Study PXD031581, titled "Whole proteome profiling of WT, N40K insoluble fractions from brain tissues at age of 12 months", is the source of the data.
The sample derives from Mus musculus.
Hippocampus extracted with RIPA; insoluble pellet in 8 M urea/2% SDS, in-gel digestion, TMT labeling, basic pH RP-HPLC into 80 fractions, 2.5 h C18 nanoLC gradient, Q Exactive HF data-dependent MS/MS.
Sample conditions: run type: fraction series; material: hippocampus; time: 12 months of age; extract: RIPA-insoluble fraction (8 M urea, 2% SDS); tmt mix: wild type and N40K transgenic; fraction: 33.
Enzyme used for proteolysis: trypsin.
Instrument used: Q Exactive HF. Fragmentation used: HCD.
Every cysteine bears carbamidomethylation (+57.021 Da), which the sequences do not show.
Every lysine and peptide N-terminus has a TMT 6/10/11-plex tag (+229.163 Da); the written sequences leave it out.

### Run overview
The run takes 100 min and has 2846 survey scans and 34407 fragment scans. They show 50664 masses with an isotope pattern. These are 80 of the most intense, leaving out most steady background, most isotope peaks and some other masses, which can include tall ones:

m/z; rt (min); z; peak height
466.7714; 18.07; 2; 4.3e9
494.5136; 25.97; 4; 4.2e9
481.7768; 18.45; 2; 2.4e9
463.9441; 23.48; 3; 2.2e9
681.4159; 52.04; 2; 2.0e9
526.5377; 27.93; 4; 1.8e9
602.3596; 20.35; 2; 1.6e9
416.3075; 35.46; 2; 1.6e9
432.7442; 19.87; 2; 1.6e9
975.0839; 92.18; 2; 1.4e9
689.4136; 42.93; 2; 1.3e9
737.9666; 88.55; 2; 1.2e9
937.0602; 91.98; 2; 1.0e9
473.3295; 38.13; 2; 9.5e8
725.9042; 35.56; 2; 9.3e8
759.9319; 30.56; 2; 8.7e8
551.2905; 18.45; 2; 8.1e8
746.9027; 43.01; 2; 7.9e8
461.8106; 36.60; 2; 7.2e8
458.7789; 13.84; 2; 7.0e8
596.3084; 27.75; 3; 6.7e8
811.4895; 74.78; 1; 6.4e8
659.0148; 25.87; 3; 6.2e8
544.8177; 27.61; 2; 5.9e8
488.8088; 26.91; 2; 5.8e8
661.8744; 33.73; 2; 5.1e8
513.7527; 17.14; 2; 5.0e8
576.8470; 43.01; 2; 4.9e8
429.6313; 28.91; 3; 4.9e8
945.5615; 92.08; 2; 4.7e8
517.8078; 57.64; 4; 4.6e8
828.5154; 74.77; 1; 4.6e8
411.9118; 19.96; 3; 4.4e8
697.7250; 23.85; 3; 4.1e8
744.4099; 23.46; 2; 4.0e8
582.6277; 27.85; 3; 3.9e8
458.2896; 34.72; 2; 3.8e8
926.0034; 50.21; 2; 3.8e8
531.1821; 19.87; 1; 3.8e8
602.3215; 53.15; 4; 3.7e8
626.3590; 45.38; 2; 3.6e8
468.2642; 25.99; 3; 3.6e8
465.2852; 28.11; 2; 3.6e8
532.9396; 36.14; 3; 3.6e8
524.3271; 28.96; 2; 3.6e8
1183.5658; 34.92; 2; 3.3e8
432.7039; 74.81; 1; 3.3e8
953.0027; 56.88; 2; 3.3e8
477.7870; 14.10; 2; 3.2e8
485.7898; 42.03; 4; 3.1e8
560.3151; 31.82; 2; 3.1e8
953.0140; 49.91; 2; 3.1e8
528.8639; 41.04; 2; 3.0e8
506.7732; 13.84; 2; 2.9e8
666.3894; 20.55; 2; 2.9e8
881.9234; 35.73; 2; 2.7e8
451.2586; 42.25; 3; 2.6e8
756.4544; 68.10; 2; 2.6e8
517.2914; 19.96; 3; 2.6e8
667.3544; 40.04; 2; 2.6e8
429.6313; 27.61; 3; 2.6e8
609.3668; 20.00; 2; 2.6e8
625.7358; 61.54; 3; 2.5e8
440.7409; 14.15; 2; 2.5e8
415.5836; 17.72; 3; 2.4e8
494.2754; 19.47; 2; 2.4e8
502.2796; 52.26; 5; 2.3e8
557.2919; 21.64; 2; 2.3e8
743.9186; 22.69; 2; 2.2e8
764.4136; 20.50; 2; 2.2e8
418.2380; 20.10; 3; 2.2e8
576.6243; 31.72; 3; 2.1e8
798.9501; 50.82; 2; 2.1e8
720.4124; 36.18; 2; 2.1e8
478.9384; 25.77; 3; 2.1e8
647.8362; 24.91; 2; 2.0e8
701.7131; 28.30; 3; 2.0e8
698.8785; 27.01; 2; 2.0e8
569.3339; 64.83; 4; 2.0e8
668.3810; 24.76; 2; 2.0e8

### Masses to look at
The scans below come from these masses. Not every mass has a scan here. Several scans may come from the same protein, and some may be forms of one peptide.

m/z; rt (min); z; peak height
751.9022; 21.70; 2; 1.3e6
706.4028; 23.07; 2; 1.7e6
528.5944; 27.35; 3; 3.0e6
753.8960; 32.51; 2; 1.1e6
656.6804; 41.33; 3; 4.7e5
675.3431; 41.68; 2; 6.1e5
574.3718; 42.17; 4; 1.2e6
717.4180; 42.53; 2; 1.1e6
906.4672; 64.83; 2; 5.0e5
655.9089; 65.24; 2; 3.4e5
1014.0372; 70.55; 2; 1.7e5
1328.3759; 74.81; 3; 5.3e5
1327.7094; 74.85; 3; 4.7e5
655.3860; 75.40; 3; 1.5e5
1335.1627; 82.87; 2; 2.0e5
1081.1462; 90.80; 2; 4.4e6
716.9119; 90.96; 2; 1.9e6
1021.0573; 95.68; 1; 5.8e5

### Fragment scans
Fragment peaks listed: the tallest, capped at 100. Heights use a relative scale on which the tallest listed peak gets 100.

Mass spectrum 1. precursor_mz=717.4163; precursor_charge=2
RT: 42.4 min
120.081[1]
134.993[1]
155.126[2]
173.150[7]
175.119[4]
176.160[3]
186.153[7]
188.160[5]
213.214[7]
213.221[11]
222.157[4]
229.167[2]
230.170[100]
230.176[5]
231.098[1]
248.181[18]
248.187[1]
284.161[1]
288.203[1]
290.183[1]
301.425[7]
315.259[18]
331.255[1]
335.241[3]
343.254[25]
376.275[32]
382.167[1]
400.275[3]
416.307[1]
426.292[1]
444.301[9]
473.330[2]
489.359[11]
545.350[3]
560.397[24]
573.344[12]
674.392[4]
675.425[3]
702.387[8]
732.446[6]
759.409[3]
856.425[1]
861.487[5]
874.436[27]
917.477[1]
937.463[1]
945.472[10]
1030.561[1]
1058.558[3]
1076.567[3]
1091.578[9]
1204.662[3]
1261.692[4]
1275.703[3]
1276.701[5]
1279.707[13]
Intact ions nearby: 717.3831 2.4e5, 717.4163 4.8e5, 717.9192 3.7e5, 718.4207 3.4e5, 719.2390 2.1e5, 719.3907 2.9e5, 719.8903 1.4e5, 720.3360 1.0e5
Assignments: {"tag ion": 230.17, "y1": 376.28, "b6": 874.44, "b1": 343.25, "y3": 560.40, "a1": 315.26, "b3": 573.34, "y2": 489.36, "b7": 945.47, "b2": 444.30, "y8": 1091.58, "b4": 702.39, "y5": 732.45, "y6": 861.49, "a4": 674.39, "b5": 759.41, "b8": 1058.56, "y4": 675.43, "a3": 545.35, "b6-H2O": 856.43, "a7": 917.48, "a2": 416.31, "b2-H2O": 426.29, "internal TE": 231.10, "a8": 1030.56}
Assignment: LTEEGDALK
Reliability: 99%

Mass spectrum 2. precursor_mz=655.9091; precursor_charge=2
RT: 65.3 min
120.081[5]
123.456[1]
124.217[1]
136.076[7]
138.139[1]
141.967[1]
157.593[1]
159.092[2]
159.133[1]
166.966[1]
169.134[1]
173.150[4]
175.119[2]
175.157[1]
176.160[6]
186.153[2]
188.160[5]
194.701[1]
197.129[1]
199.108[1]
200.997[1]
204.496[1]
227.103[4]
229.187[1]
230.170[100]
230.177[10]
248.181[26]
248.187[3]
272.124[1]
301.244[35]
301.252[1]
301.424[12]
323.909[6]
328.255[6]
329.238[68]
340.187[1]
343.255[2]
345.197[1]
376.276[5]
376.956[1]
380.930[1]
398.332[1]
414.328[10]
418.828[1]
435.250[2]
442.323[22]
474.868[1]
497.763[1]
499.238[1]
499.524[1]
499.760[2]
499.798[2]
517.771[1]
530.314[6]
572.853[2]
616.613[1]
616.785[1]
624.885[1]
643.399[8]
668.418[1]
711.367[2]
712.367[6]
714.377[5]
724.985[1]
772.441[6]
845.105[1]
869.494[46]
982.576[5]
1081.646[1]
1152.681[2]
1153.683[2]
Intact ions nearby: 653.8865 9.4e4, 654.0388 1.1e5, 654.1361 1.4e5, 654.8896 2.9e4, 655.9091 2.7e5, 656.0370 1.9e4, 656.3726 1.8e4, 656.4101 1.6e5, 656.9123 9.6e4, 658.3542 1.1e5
Assignments: none
Assignment: unassigned

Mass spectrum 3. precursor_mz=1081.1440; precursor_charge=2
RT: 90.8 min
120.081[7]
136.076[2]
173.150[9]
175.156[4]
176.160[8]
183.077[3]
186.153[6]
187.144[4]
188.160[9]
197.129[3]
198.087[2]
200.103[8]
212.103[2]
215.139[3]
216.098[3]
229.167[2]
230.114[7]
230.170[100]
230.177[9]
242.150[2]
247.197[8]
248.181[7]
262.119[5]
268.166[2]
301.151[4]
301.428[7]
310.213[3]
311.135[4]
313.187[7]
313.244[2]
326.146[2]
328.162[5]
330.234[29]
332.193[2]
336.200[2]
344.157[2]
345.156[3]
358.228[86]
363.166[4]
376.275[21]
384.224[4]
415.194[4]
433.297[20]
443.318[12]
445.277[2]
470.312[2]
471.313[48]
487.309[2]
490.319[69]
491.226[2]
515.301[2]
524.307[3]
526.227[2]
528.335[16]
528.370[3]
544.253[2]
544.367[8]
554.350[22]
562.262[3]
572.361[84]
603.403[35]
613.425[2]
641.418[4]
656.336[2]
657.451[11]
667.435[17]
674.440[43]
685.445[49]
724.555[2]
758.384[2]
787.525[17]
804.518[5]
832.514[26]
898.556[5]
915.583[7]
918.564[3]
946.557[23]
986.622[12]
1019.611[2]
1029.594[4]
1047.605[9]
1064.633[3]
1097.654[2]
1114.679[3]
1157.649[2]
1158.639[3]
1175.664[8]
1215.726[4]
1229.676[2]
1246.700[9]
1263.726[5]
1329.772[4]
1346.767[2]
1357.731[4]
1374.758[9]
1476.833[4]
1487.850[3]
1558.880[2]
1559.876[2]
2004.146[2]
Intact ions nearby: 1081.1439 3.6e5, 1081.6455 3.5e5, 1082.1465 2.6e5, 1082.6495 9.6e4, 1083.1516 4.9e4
Assignments: {"tag ion": 230.17, "b1": 358.23, "b3": 572.36, "y3": 490.32, "b4": 685.45, "b2": 471.31, "y5": 674.44, "y4": 603.40, "a1": 330.23, "b5": 832.51, "b6": 946.56, "b3-H2O": 554.35, "y1": 376.28, "y2": 433.30, "y6": 787.53, "b4-H2O": 667.44, "a2": 443.32, "y8": 986.62, "a4": 657.45, "b7": 1047.61, "b10": 1374.76, "b9": 1246.70, "a3": 544.37, "b8": 1175.66, "internal QA": 200.10, "immonium F": 120.08, "y7": 915.58, "internal TQ": 230.11, "internal AQI": 313.19, "internal QAQ": 328.16, "internal FN": 262.12, "a5": 804.52, "y7-NH3": 898.56, "y12": 1476.83, "internal NTQA": 415.19, "y10": 1215.73, "internal FNT": 363.17, "b7-H2O": 1029.59, "internal TQA": 301.15, "b10-NH3": 1357.73, "y11": 1329.77, "internal LT-CO": 187.14, "internal AQIA": 384.22, "internal NT": 216.10, "b11": 1487.85, "a6": 918.56, "internal LT": 215.14, "y9": 1114.68, "internal FNT-H2O": 345.16, "internal LT-H2O": 197.13, "b8-NH3": 1158.64, "y9-NH3": 1097.65, "a10": 1346.77, "internal QI": 242.15, "internal NT-H2O": 198.09, "a7": 1019.61, "b12 M+1": 1559.88, "internal TQ-H2O": 212.10, "b8-H2O": 1157.65, "b9-NH3": 1229.68, "internal NTQ-H2O": 326.15, "internal NTQ": 344.16, "internal FNTQ": 491.23, "b12": 1558.88}
Assignment: QLTIFNTQAQIAIGGK
Reliability: 99%

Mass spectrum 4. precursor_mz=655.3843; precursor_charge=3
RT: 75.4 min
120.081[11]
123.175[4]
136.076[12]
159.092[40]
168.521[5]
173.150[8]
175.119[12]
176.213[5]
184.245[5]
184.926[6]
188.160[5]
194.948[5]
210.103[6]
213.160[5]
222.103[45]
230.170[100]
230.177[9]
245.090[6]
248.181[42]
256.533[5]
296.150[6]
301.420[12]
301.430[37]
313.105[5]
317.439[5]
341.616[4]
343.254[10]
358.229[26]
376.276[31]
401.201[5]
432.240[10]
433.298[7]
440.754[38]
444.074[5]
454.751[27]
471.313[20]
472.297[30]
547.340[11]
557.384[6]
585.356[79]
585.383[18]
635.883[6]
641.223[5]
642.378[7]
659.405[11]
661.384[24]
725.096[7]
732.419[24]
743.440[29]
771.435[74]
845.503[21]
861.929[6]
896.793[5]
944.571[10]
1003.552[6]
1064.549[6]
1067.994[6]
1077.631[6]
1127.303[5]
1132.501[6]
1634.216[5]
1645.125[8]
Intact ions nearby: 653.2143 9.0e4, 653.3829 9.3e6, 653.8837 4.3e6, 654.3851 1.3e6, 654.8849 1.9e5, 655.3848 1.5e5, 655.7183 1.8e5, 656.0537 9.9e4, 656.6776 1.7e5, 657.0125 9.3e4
Assignments: none
Assignment: unknown
Several fragments fit a peptide of similar m/z: QINWHLVLANNGK (3+), giving y1 376.28, y2 433.30, b2 471.31, y3 547.34, b3 585.36, y4 661.38, y5 732.42, b4 771.44, y6 845.50, y7 944.57

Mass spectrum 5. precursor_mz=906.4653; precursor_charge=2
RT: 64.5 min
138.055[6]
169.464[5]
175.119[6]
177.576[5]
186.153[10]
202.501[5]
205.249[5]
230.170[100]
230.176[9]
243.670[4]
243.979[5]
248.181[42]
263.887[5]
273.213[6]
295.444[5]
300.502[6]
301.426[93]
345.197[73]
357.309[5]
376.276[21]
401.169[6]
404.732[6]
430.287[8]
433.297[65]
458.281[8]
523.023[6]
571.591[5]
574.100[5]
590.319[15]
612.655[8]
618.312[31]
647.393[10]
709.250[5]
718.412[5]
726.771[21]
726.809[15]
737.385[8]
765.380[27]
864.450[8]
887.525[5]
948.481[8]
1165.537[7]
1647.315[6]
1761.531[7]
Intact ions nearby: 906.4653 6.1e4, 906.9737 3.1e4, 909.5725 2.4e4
Assignments: {"tag ion": 230.17, "b1": 345.20, "y2": 433.30, "b3": 618.31, "b4": 765.38, "y1": 376.28, "a3": 590.32, "y4": 647.39, "a4": 737.39, "b5": 864.45, "b2": 458.28, "y7": 948.48, "a2": 430.29, "b8": 1165.54, "internal VGED": 401.17}
Assignment: DLCFVGEDVDGK
Reliability: 99%

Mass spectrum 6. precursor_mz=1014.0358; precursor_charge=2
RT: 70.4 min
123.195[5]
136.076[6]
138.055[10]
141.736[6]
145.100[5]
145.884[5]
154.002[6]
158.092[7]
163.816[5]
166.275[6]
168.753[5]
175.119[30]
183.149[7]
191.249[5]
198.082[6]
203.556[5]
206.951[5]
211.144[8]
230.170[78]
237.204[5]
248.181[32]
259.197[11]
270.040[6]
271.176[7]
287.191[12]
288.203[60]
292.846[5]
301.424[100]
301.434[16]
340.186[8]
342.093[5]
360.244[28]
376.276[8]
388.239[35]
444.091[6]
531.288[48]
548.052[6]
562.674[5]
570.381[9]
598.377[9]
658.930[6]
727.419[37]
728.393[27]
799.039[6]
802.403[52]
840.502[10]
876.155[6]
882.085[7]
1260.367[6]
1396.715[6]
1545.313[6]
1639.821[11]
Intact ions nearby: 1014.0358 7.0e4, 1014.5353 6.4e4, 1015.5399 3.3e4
Assignments: {"tag ion": 230.17, "y2": 288.20, "y7": 802.40, "y4": 531.29, "b5": 727.42, "b2": 388.24, "y1": 175.12, "a2": 360.24, "b1": 287.19, "a1": 259.20, "y15": 1639.82, "b6": 840.50, "a4": 570.38, "b4": 598.38, "internal PLE": 340.19, "internal PL": 211.14, "internal PL-CO": 183.15, "y2-NH3": 271.18, "y1-NH3": 158.09}
Assignment: GTPLELVNGDGVDNEIR
Reliability: 99%

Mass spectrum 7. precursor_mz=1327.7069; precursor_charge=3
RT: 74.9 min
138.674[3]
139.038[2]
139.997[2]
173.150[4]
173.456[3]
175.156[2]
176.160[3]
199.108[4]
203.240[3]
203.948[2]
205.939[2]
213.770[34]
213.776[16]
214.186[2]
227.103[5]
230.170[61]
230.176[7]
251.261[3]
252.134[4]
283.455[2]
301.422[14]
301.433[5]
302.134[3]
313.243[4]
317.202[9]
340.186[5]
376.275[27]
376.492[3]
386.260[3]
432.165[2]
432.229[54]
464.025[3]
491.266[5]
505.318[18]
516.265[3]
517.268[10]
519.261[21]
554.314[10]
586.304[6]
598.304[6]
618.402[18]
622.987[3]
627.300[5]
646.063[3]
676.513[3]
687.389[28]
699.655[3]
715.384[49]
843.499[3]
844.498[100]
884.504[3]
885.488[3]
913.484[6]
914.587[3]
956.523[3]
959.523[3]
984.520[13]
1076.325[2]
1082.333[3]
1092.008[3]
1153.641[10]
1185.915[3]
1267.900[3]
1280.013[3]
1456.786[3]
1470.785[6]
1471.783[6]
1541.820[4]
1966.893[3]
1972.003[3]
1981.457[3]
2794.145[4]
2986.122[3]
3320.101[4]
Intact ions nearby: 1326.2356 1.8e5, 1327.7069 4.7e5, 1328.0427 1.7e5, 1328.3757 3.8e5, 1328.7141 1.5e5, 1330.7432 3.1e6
Assignments: {"y5": 844.50, "tag ion": 230.17, "b2": 432.23, "b5": 715.38, "a5": 687.39, "y1": 376.28, "b3": 519.26, "y2": 505.32, "y3": 618.40, "b8": 984.52, "b1": 317.20, "b7": 913.48, "y11 M+1": 1471.78, "b4-H2O": 598.30, "y11": 1470.79, "internal PEL": 340.19, "internal PELATD": 627.30, "internal PE": 227.10, "a3": 491.27, "internal PT": 199.11, "y12": 1541.82, "y6": 959.52, "a8": 956.52, "a7": 885.49}
Assignment: SDSPVPTAPTSSGPKPSTTSVAPELATDPELEK
Reliability: 90%

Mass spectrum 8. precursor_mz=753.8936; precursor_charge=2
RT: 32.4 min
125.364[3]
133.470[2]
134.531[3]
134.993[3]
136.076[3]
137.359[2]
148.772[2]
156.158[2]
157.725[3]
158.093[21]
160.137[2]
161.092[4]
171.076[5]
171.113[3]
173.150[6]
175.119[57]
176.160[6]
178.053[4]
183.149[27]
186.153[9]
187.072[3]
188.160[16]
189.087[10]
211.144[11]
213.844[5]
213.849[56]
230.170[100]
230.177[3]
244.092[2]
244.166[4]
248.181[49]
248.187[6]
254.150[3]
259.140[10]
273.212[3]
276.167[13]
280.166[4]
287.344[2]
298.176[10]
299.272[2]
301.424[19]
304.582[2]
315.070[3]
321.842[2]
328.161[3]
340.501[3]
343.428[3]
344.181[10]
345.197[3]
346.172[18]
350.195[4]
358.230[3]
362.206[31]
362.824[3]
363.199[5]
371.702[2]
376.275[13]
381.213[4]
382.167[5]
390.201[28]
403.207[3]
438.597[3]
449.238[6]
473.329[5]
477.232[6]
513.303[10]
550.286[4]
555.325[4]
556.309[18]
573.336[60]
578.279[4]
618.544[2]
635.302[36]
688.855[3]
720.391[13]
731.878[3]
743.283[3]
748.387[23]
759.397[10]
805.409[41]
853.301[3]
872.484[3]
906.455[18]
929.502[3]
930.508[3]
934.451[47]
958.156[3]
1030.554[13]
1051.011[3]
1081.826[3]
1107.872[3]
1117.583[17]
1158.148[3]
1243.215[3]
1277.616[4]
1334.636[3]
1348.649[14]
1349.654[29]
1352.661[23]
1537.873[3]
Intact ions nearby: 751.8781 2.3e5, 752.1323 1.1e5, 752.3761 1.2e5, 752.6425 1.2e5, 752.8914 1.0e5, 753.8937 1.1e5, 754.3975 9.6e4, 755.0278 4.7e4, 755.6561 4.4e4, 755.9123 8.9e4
Assignments: {"tag ion": 230.17, "y5": 573.34, "y1": 175.12, "b7": 934.45, "b6": 805.41, "b4": 635.30, "a1": 362.21, "b1": 390.20, "internal PI-CO": 183.15, "b5": 748.39, "y1-NH3": 158.09, "y3-NH3": 346.17, "a7": 906.46, "y5-NH3": 556.31, "y11": 1117.58, "y10": 1030.55, "y2": 276.17, "a5": 720.39, "internal PI": 211.14, "y2-NH3": 259.14, "internal PIS": 298.18, "internal ST": 189.09, "y7": 759.40, "a2": 449.24, "b2": 477.23, "internal ST-H2O": 171.08, "y3": 363.20, "b3": 578.28, "a3": 550.29, "internal PIS-H2O": 280.17, "internal ST-CO": 161.09, "y5-H2O": 555.33, "internal GE": 187.07, "y9 M+1": 930.51, "y8": 872.48, "y9": 929.50, "internal GL": 171.11}
Assignment: CSTGLGEPISTR
Reliability: 99%

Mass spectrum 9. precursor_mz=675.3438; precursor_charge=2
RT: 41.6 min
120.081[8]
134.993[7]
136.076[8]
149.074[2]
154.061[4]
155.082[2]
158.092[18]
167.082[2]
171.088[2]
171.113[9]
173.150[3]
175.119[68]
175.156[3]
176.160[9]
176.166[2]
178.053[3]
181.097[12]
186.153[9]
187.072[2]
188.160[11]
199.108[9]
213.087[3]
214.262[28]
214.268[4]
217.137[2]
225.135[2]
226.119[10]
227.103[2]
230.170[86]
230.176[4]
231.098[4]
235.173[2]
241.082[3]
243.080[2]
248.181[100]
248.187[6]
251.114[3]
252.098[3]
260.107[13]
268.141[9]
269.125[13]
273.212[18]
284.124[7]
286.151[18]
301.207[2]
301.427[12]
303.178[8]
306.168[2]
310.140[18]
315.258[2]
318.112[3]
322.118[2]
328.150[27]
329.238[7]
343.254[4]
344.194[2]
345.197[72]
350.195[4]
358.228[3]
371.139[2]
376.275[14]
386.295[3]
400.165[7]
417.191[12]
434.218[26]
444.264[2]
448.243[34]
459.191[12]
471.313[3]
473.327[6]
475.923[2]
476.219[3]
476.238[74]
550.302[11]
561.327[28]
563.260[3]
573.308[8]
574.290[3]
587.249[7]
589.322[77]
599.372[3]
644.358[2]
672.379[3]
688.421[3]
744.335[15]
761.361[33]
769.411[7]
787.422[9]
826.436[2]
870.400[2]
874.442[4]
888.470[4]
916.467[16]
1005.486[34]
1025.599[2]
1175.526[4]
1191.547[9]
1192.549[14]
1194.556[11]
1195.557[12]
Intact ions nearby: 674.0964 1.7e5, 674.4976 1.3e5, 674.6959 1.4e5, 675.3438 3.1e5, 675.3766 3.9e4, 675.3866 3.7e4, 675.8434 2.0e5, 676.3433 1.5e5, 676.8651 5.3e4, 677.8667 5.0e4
Assignments: {"tag ion": 230.17, "b3": 589.32, "b2": 476.24, "b1": 345.20, "y1": 175.12, "a2": 448.24, "y8": 1005.49, "y6": 761.36, "a3": 561.33, "internal PTE": 328.15, "y3": 434.22, "y2-NH3": 286.15, "internal PTE-H2O": 310.14, "y1-NH3": 158.09, "b6": 916.47, "y6-NH3": 744.34, "internal MQ": 260.11, "y3-NH3": 417.19, "internal PT-H2O": 181.10, "internal PTEM": 459.19, "b5": 787.42, "internal PT-CO": 171.11, "internal PT": 199.11, "y2": 303.18, "internal PTEMQ": 587.25, "b5-H2O": 769.41, "internal TE": 231.10, "y7": 874.44, "a6": 888.47, "internal TE-H2O": 213.09, "y4": 563.26}
Assignment: DMIPTEMQR
Reliability: 99%

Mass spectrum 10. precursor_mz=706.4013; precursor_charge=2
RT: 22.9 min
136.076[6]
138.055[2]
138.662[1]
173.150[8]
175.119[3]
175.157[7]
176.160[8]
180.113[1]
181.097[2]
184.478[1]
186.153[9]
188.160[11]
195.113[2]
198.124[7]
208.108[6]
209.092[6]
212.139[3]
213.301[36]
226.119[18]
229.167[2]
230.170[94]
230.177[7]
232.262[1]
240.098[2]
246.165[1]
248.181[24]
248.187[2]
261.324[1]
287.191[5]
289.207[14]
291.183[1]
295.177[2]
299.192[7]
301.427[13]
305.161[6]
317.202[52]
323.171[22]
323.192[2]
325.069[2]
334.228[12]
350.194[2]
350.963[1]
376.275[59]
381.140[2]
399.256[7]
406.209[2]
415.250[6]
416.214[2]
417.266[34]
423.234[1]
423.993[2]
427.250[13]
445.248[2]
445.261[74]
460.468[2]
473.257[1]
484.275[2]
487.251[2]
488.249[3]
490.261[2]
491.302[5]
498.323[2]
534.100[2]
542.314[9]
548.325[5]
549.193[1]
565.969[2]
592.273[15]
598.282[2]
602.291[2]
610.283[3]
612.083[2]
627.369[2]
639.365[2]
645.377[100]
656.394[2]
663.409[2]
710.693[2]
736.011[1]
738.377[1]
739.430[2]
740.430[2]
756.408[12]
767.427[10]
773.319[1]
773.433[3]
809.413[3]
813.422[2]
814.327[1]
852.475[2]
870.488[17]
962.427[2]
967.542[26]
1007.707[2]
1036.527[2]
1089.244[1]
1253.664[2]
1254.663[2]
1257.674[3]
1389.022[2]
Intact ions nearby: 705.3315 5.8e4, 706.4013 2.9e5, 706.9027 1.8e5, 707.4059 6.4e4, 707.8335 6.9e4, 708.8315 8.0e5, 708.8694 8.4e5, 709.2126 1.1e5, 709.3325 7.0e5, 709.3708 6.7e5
Assignments: {"y4": 645.38, "tag ion": 230.17, "b2": 445.26, "y1": 376.28, "b1": 317.20, "a2": 417.27, "y7": 967.54, "internal QPP": 323.17, "internal QP": 226.12, "y6": 870.49, "internal PPQPGD": 592.27, "a1": 289.21, "b2-H2O": 427.25, "y5-NH3": 756.41, "b5": 767.43, "b3": 542.31, "internal QP-CO": 198.12, "y3": 548.33, "y2": 491.30, "y5": 773.43, "y7++": 484.28, "b4": 639.37, "y4++": 323.19, "y4-H2O": 627.37, "b8": 1036.53, "y6-H2O": 852.48, "internal PP": 195.11, "a5": 739.43}
Assignment: SQPPQPGDK
Reliability: 99%

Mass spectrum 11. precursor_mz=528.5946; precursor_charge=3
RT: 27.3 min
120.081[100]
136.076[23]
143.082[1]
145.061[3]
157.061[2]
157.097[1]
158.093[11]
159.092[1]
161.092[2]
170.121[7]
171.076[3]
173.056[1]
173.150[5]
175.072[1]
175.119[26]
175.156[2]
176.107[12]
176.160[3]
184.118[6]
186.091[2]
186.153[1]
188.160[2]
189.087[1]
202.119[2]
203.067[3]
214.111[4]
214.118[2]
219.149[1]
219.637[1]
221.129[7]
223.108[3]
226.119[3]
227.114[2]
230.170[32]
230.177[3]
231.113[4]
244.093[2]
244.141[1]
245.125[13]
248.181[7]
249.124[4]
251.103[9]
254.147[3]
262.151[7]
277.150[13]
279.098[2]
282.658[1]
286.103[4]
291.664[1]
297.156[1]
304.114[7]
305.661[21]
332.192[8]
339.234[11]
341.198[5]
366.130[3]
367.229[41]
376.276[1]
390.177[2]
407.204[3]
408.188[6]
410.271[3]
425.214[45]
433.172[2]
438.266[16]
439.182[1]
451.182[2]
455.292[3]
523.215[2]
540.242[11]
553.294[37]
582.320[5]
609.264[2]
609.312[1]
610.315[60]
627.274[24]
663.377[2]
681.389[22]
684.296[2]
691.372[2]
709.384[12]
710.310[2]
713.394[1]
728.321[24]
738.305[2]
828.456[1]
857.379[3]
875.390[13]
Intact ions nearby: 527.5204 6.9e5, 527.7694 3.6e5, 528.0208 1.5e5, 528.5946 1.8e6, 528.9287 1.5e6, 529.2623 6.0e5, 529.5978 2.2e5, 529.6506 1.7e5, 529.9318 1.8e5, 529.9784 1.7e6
Assignments: {"immonium F": 120.08, "b4": 610.32, "y3": 425.21, "b1": 367.23, "b3": 553.29, "tag ion": 230.17, "y1": 175.12, "y5": 627.27, "y6": 728.32, "immonium Y": 136.08, "a5": 681.39, "b4++": 305.66, "b2": 438.27, "b3++": 277.15, "y2-NH3": 245.13, "y7": 875.39, "b5": 709.38, "y1-NH3": 158.09, "a1": 339.23, "y4": 540.24, "internal YS": 251.10, "internal TSD": 304.11, "internal FT-CO": 221.13, "y2": 262.15, "b1++": 184.12, "y3-NH3": 408.19, "a4": 582.32, "internal FT-H2O": 231.11, "internal FT": 249.12, "internal TSD-H2O": 286.10, "a2": 410.27, "y3-H2O": 407.20, "internal SD": 203.07, "y7-H2O": 857.38, "internal YS-CO": 223.11, "internal DG-CO": 145.06, "internal TS-H2O": 171.08, "internal SDY": 366.13, "y6-H2O": 710.31, "y4-NH3": 523.22, "internal TS-CO": 161.09, "internal FTSD": 451.18, "internal ADG": 244.09, "internal DY": 279.10, "b5-H2O": 691.37, "internal DG": 173.06, "y2-H2O": 244.14, "b2++": 219.64, "internal TS": 189.09, "internal GV": 157.10, "internal SD-CO": 175.07}
Assignment: HADGVFTSDYSR
Reliability: 99%

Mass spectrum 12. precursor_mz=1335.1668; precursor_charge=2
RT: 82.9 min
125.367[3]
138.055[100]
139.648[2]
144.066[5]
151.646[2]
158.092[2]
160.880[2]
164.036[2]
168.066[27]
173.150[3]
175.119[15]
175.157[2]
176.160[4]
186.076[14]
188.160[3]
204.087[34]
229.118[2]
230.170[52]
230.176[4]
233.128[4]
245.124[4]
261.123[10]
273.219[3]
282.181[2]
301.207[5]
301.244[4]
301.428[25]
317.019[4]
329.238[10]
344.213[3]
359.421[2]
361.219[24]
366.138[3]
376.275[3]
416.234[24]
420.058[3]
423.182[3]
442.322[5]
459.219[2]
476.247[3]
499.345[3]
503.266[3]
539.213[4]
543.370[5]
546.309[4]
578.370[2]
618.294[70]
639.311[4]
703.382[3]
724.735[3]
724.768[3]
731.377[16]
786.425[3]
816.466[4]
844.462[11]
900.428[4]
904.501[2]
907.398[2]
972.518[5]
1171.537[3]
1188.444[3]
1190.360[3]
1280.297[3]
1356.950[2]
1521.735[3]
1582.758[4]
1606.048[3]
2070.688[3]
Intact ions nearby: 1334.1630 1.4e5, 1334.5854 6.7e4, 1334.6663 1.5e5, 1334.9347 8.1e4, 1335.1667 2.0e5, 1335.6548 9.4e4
Assignments: {"b4": 618.29, "tag ion": 230.17, "y3": 361.22, "b2": 416.23, "b5": 731.38, "y1": 175.12, "b6": 844.46, "b7": 972.52, "b1": 301.21, "internal PYYD": 539.21, "y5": 639.31, "y2-NH3": 245.12, "a6": 816.47, "y4": 476.25, "b3": 503.27, "y10": 1171.54, "a5": 703.38, "internal PLA": 282.18, "y4-NH3": 459.22, "y1-NH3": 158.09}
Assignment: ADSDILQNPLAENGTPYYDVSR via the M+2 peak
Reliability: 98%

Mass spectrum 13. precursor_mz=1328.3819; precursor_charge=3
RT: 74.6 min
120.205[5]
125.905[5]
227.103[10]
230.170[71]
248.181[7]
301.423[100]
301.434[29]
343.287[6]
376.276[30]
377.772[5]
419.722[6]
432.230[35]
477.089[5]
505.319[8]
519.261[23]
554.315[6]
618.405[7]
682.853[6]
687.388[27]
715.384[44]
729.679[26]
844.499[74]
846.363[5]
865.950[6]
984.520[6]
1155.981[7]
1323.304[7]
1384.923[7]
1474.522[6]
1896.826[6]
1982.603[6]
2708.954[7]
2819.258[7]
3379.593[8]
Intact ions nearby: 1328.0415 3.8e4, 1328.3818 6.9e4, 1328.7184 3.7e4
Assignments: {"y5": 844.50, "tag ion": 230.17, "b5": 715.38, "b2": 432.23, "y1": 376.28, "a5": 687.39, "b3": 519.26, "y2": 505.32, "y3": 618.41, "b8": 984.52}
Assignment: SDSPVPTAPTSSGPKPSTTSVAPELATDPELEK via the M+2 peak
Reliability: 90%

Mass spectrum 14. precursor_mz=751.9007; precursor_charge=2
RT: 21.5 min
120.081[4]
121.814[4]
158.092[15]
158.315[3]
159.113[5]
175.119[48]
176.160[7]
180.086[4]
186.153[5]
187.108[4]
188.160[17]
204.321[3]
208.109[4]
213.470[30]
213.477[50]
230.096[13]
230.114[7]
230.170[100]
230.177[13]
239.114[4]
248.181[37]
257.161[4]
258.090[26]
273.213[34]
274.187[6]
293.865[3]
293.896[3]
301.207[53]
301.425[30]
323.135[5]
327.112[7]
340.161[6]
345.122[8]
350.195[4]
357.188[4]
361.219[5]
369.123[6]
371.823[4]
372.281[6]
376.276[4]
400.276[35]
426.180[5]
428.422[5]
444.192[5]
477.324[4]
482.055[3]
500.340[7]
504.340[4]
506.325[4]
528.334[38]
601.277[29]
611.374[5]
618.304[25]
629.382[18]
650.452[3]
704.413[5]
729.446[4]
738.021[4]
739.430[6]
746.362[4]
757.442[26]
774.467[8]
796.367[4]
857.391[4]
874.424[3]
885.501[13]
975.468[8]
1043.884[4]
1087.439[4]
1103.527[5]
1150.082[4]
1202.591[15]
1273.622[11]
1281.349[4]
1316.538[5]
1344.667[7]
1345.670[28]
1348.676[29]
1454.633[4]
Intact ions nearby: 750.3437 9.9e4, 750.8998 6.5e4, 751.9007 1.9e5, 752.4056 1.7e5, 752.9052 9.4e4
Assignments: {"tag ion": 230.17, "b1": 301.21, "y1": 175.12, "b3": 528.33, "b2": 400.28, "a1": 273.21, "y5-NH3": 601.28, "internal PC": 258.09, "b5": 757.44, "y5": 618.30, "b4": 629.38, "y10": 1202.59, "y1-NH3": 158.09, "b6": 885.50, "internal PC-CO": 230.10, "internal PCS": 345.12, "y8": 975.47, "internal QT": 230.11, "internal PCS-H2O": 327.11, "a3": 500.34, "a2": 372.28, "y2": 274.19, "b5-H2O": 739.43, "internal SV-CO": 159.11, "y3": 361.22, "y9": 1103.53, "b4-H2O": 611.37, "internal PCSV": 444.19, "a5": 729.45, "y6": 746.36, "y7-NH3": 857.39, "y2-NH3": 257.16, "internal SV": 187.11, "y7": 874.42}
Assignment: AVQTQQPCSVR
Reliability: 99%

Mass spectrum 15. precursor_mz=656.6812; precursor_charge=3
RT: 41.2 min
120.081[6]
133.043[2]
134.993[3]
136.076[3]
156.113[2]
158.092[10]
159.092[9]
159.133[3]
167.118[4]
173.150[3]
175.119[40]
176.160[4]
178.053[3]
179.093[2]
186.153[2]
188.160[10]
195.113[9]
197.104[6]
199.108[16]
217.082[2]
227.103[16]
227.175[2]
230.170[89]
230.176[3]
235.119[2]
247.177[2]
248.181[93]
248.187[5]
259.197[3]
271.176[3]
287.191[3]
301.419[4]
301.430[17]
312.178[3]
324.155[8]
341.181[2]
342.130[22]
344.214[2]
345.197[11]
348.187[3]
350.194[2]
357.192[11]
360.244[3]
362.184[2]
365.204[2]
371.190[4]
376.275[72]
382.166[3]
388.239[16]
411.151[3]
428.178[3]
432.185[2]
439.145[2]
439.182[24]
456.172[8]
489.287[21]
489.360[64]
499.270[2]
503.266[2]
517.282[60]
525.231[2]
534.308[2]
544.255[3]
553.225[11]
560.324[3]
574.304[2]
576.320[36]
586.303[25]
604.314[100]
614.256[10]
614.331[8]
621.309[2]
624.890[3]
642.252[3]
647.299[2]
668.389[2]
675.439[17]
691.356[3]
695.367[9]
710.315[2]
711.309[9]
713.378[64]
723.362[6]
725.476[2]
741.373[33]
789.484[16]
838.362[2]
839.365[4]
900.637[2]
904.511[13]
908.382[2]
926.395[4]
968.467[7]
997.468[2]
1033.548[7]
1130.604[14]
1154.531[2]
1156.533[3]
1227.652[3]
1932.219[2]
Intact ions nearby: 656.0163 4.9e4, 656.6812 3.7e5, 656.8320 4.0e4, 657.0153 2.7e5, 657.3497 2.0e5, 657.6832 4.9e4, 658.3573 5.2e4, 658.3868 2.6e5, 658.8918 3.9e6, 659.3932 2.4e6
Assignments: {"b4": 604.31, "tag ion": 230.17, "y1": 376.28, "y2": 489.36, "a5": 713.38, "b3": 517.28, "a4": 576.32, "b5": 741.37, "b4-H2O": 586.30, "internal PPED": 439.18, "internal PED": 342.13, "a3": 489.29, "y3": 675.44, "internal PE-CO": 199.11, "y4": 789.48, "internal PE": 227.10, "b2": 388.24, "y7": 1130.60, "y5": 904.51, "internal PPEDN": 553.23, "internal PP": 195.11, "immonium W": 159.09, "internal PEDN": 456.17, "y8++": 614.33, "internal PPE": 324.16, "y6": 1033.55, "b5-H2O": 723.36, "internal PP-CO": 167.12, "b5++": 371.19, "internal PEDNW": 642.25, "y8": 1227.65, "b1": 287.19, "a1": 259.20, "a2": 360.24, "b5-H2O++": 362.18, "internal ES": 217.08, "internal HP": 235.12, "b10++": 647.30, "b3-H2O": 499.27}
Assignment: GTESHPPEDNWLK
Reliability: 99%

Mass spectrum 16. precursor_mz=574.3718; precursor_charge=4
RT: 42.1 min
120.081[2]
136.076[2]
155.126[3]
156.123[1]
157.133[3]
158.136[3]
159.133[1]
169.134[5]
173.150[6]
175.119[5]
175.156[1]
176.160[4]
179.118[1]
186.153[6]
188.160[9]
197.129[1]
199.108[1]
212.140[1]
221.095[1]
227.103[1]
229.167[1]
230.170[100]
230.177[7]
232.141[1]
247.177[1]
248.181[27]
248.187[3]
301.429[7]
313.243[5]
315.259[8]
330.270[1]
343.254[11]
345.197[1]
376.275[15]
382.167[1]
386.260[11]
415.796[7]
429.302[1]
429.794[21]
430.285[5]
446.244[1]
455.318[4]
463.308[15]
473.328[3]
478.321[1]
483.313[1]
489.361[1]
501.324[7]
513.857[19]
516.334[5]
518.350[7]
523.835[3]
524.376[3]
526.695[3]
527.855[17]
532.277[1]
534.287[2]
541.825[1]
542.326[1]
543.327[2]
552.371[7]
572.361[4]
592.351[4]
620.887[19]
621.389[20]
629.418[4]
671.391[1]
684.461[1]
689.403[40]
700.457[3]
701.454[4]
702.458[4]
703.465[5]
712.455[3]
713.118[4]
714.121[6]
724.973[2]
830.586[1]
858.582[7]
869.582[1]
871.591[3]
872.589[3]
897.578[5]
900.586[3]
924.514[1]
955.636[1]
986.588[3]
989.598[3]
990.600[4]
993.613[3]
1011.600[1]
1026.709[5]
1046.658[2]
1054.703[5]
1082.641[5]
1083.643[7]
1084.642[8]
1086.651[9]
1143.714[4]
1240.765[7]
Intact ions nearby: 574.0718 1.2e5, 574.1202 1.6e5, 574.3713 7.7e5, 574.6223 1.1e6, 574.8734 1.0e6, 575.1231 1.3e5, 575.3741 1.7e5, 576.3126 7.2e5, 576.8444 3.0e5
Assignments: none
Assignment: no peptide assigned

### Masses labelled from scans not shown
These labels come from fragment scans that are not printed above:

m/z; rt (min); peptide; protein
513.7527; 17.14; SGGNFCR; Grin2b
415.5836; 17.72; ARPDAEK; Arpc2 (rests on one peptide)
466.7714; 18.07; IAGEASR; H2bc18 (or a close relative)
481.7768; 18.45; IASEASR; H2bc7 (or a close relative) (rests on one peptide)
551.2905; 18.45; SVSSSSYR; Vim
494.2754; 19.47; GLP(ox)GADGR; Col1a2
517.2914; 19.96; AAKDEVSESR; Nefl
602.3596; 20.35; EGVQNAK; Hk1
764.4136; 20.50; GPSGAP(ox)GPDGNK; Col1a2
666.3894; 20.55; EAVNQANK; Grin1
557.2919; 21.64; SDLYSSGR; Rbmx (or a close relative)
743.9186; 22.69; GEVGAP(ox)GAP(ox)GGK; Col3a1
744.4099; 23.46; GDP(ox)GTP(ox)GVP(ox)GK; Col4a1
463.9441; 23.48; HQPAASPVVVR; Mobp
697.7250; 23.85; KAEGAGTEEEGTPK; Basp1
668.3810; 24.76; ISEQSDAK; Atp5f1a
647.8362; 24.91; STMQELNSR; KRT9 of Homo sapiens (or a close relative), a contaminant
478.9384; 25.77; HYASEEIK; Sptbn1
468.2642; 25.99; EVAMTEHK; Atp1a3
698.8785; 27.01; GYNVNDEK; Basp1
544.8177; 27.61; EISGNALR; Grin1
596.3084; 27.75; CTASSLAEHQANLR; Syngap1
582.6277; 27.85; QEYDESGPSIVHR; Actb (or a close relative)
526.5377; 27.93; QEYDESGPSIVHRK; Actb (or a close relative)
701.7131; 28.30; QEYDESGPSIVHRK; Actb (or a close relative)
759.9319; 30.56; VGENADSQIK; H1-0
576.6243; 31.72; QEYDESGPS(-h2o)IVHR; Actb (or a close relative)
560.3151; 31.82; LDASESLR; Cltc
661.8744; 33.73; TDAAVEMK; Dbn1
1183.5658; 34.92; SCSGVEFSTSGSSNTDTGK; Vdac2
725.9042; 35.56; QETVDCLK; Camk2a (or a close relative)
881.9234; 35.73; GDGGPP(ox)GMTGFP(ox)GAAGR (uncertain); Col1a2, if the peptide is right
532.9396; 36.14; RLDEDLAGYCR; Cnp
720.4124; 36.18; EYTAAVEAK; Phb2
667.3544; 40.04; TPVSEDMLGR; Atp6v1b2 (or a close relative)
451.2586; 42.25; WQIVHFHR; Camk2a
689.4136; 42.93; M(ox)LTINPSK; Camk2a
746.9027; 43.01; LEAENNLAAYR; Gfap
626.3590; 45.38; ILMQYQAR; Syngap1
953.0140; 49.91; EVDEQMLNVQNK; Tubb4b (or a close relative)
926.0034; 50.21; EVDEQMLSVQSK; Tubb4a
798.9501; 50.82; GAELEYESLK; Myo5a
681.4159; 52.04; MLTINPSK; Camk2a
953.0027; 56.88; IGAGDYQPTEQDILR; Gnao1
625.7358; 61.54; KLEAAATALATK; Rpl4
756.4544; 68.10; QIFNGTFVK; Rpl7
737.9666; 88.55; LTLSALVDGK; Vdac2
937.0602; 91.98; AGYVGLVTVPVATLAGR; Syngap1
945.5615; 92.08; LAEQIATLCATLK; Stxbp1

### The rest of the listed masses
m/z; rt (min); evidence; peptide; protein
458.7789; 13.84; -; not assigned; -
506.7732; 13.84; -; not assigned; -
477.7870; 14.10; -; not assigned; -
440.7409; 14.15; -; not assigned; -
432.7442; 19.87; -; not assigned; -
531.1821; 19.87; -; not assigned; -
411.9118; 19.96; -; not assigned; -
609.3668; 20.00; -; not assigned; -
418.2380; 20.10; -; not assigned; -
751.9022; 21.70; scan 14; AVQTQQPCSVR; Wnk2
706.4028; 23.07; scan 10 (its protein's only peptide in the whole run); SQPPQPGDK; Daam1 (rests on one peptide)
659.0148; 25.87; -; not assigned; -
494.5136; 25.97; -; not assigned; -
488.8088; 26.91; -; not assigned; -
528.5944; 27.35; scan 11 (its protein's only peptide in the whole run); HADGVFTSDYSR; Vip (rests on one peptide)
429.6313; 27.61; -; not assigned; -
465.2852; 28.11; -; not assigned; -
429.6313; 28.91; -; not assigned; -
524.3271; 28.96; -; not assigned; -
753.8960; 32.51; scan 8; CSTGLGEPISTR; Wnk2
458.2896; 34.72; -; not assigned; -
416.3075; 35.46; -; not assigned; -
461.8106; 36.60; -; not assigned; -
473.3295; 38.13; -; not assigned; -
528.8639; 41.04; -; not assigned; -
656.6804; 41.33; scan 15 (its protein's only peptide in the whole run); GTESHPPEDNWLK; Tab1 (rests on one peptide)
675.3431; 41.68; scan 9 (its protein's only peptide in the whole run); DMIPTEMQR; Arhgef1 (rests on one peptide)
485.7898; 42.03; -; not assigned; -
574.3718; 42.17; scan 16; not assigned; -
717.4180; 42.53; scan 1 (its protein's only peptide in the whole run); LTEEGDALK; Akap12 (rests on one peptide)
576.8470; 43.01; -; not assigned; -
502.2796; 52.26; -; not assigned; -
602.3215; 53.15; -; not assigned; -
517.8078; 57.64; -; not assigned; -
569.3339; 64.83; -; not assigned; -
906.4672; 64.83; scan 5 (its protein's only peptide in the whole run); DLCFVGEDVDGK; Ctps2 (rests on one peptide)
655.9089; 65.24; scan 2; not assigned; -
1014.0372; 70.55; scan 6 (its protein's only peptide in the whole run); GTPLELVNGDGVDNEIR; Pi4kb (rests on one peptide)
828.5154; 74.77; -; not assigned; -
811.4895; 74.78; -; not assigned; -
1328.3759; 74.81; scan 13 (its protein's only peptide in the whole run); SDSPVPTAPTSSGPKPSTTSVAPELATDPELEK via the M+2 peak; Mettl3 (rests on one peptide)
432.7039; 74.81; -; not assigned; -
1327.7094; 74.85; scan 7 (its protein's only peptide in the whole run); SDSPVPTAPTSSGPKPSTTSVAPELATDPELEK; Mettl3 (rests on one peptide)
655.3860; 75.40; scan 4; not assigned; -
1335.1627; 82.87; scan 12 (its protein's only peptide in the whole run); ADSDILQNPLAENGTPYYDVSR via the M+2 peak; Vip (rests on one peptide)
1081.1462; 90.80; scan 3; QLTIFNTQAQIAIGGK; Nrxn3
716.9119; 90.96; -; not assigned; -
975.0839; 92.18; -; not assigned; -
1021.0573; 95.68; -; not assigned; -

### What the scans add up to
- Scans 8 and 14: 2 peptides of Serine/threonine-protein kinase WNK2 (Wnk2, Q3UH66). These scans cover residues 1411-1422 and 1939-1949 of its 2149 residues.
- Scans 11 and 12: 2 peptides of VIP peptides (Vip, P32648). These scans cover residues 56-77 and 81-92 of its 170 residues.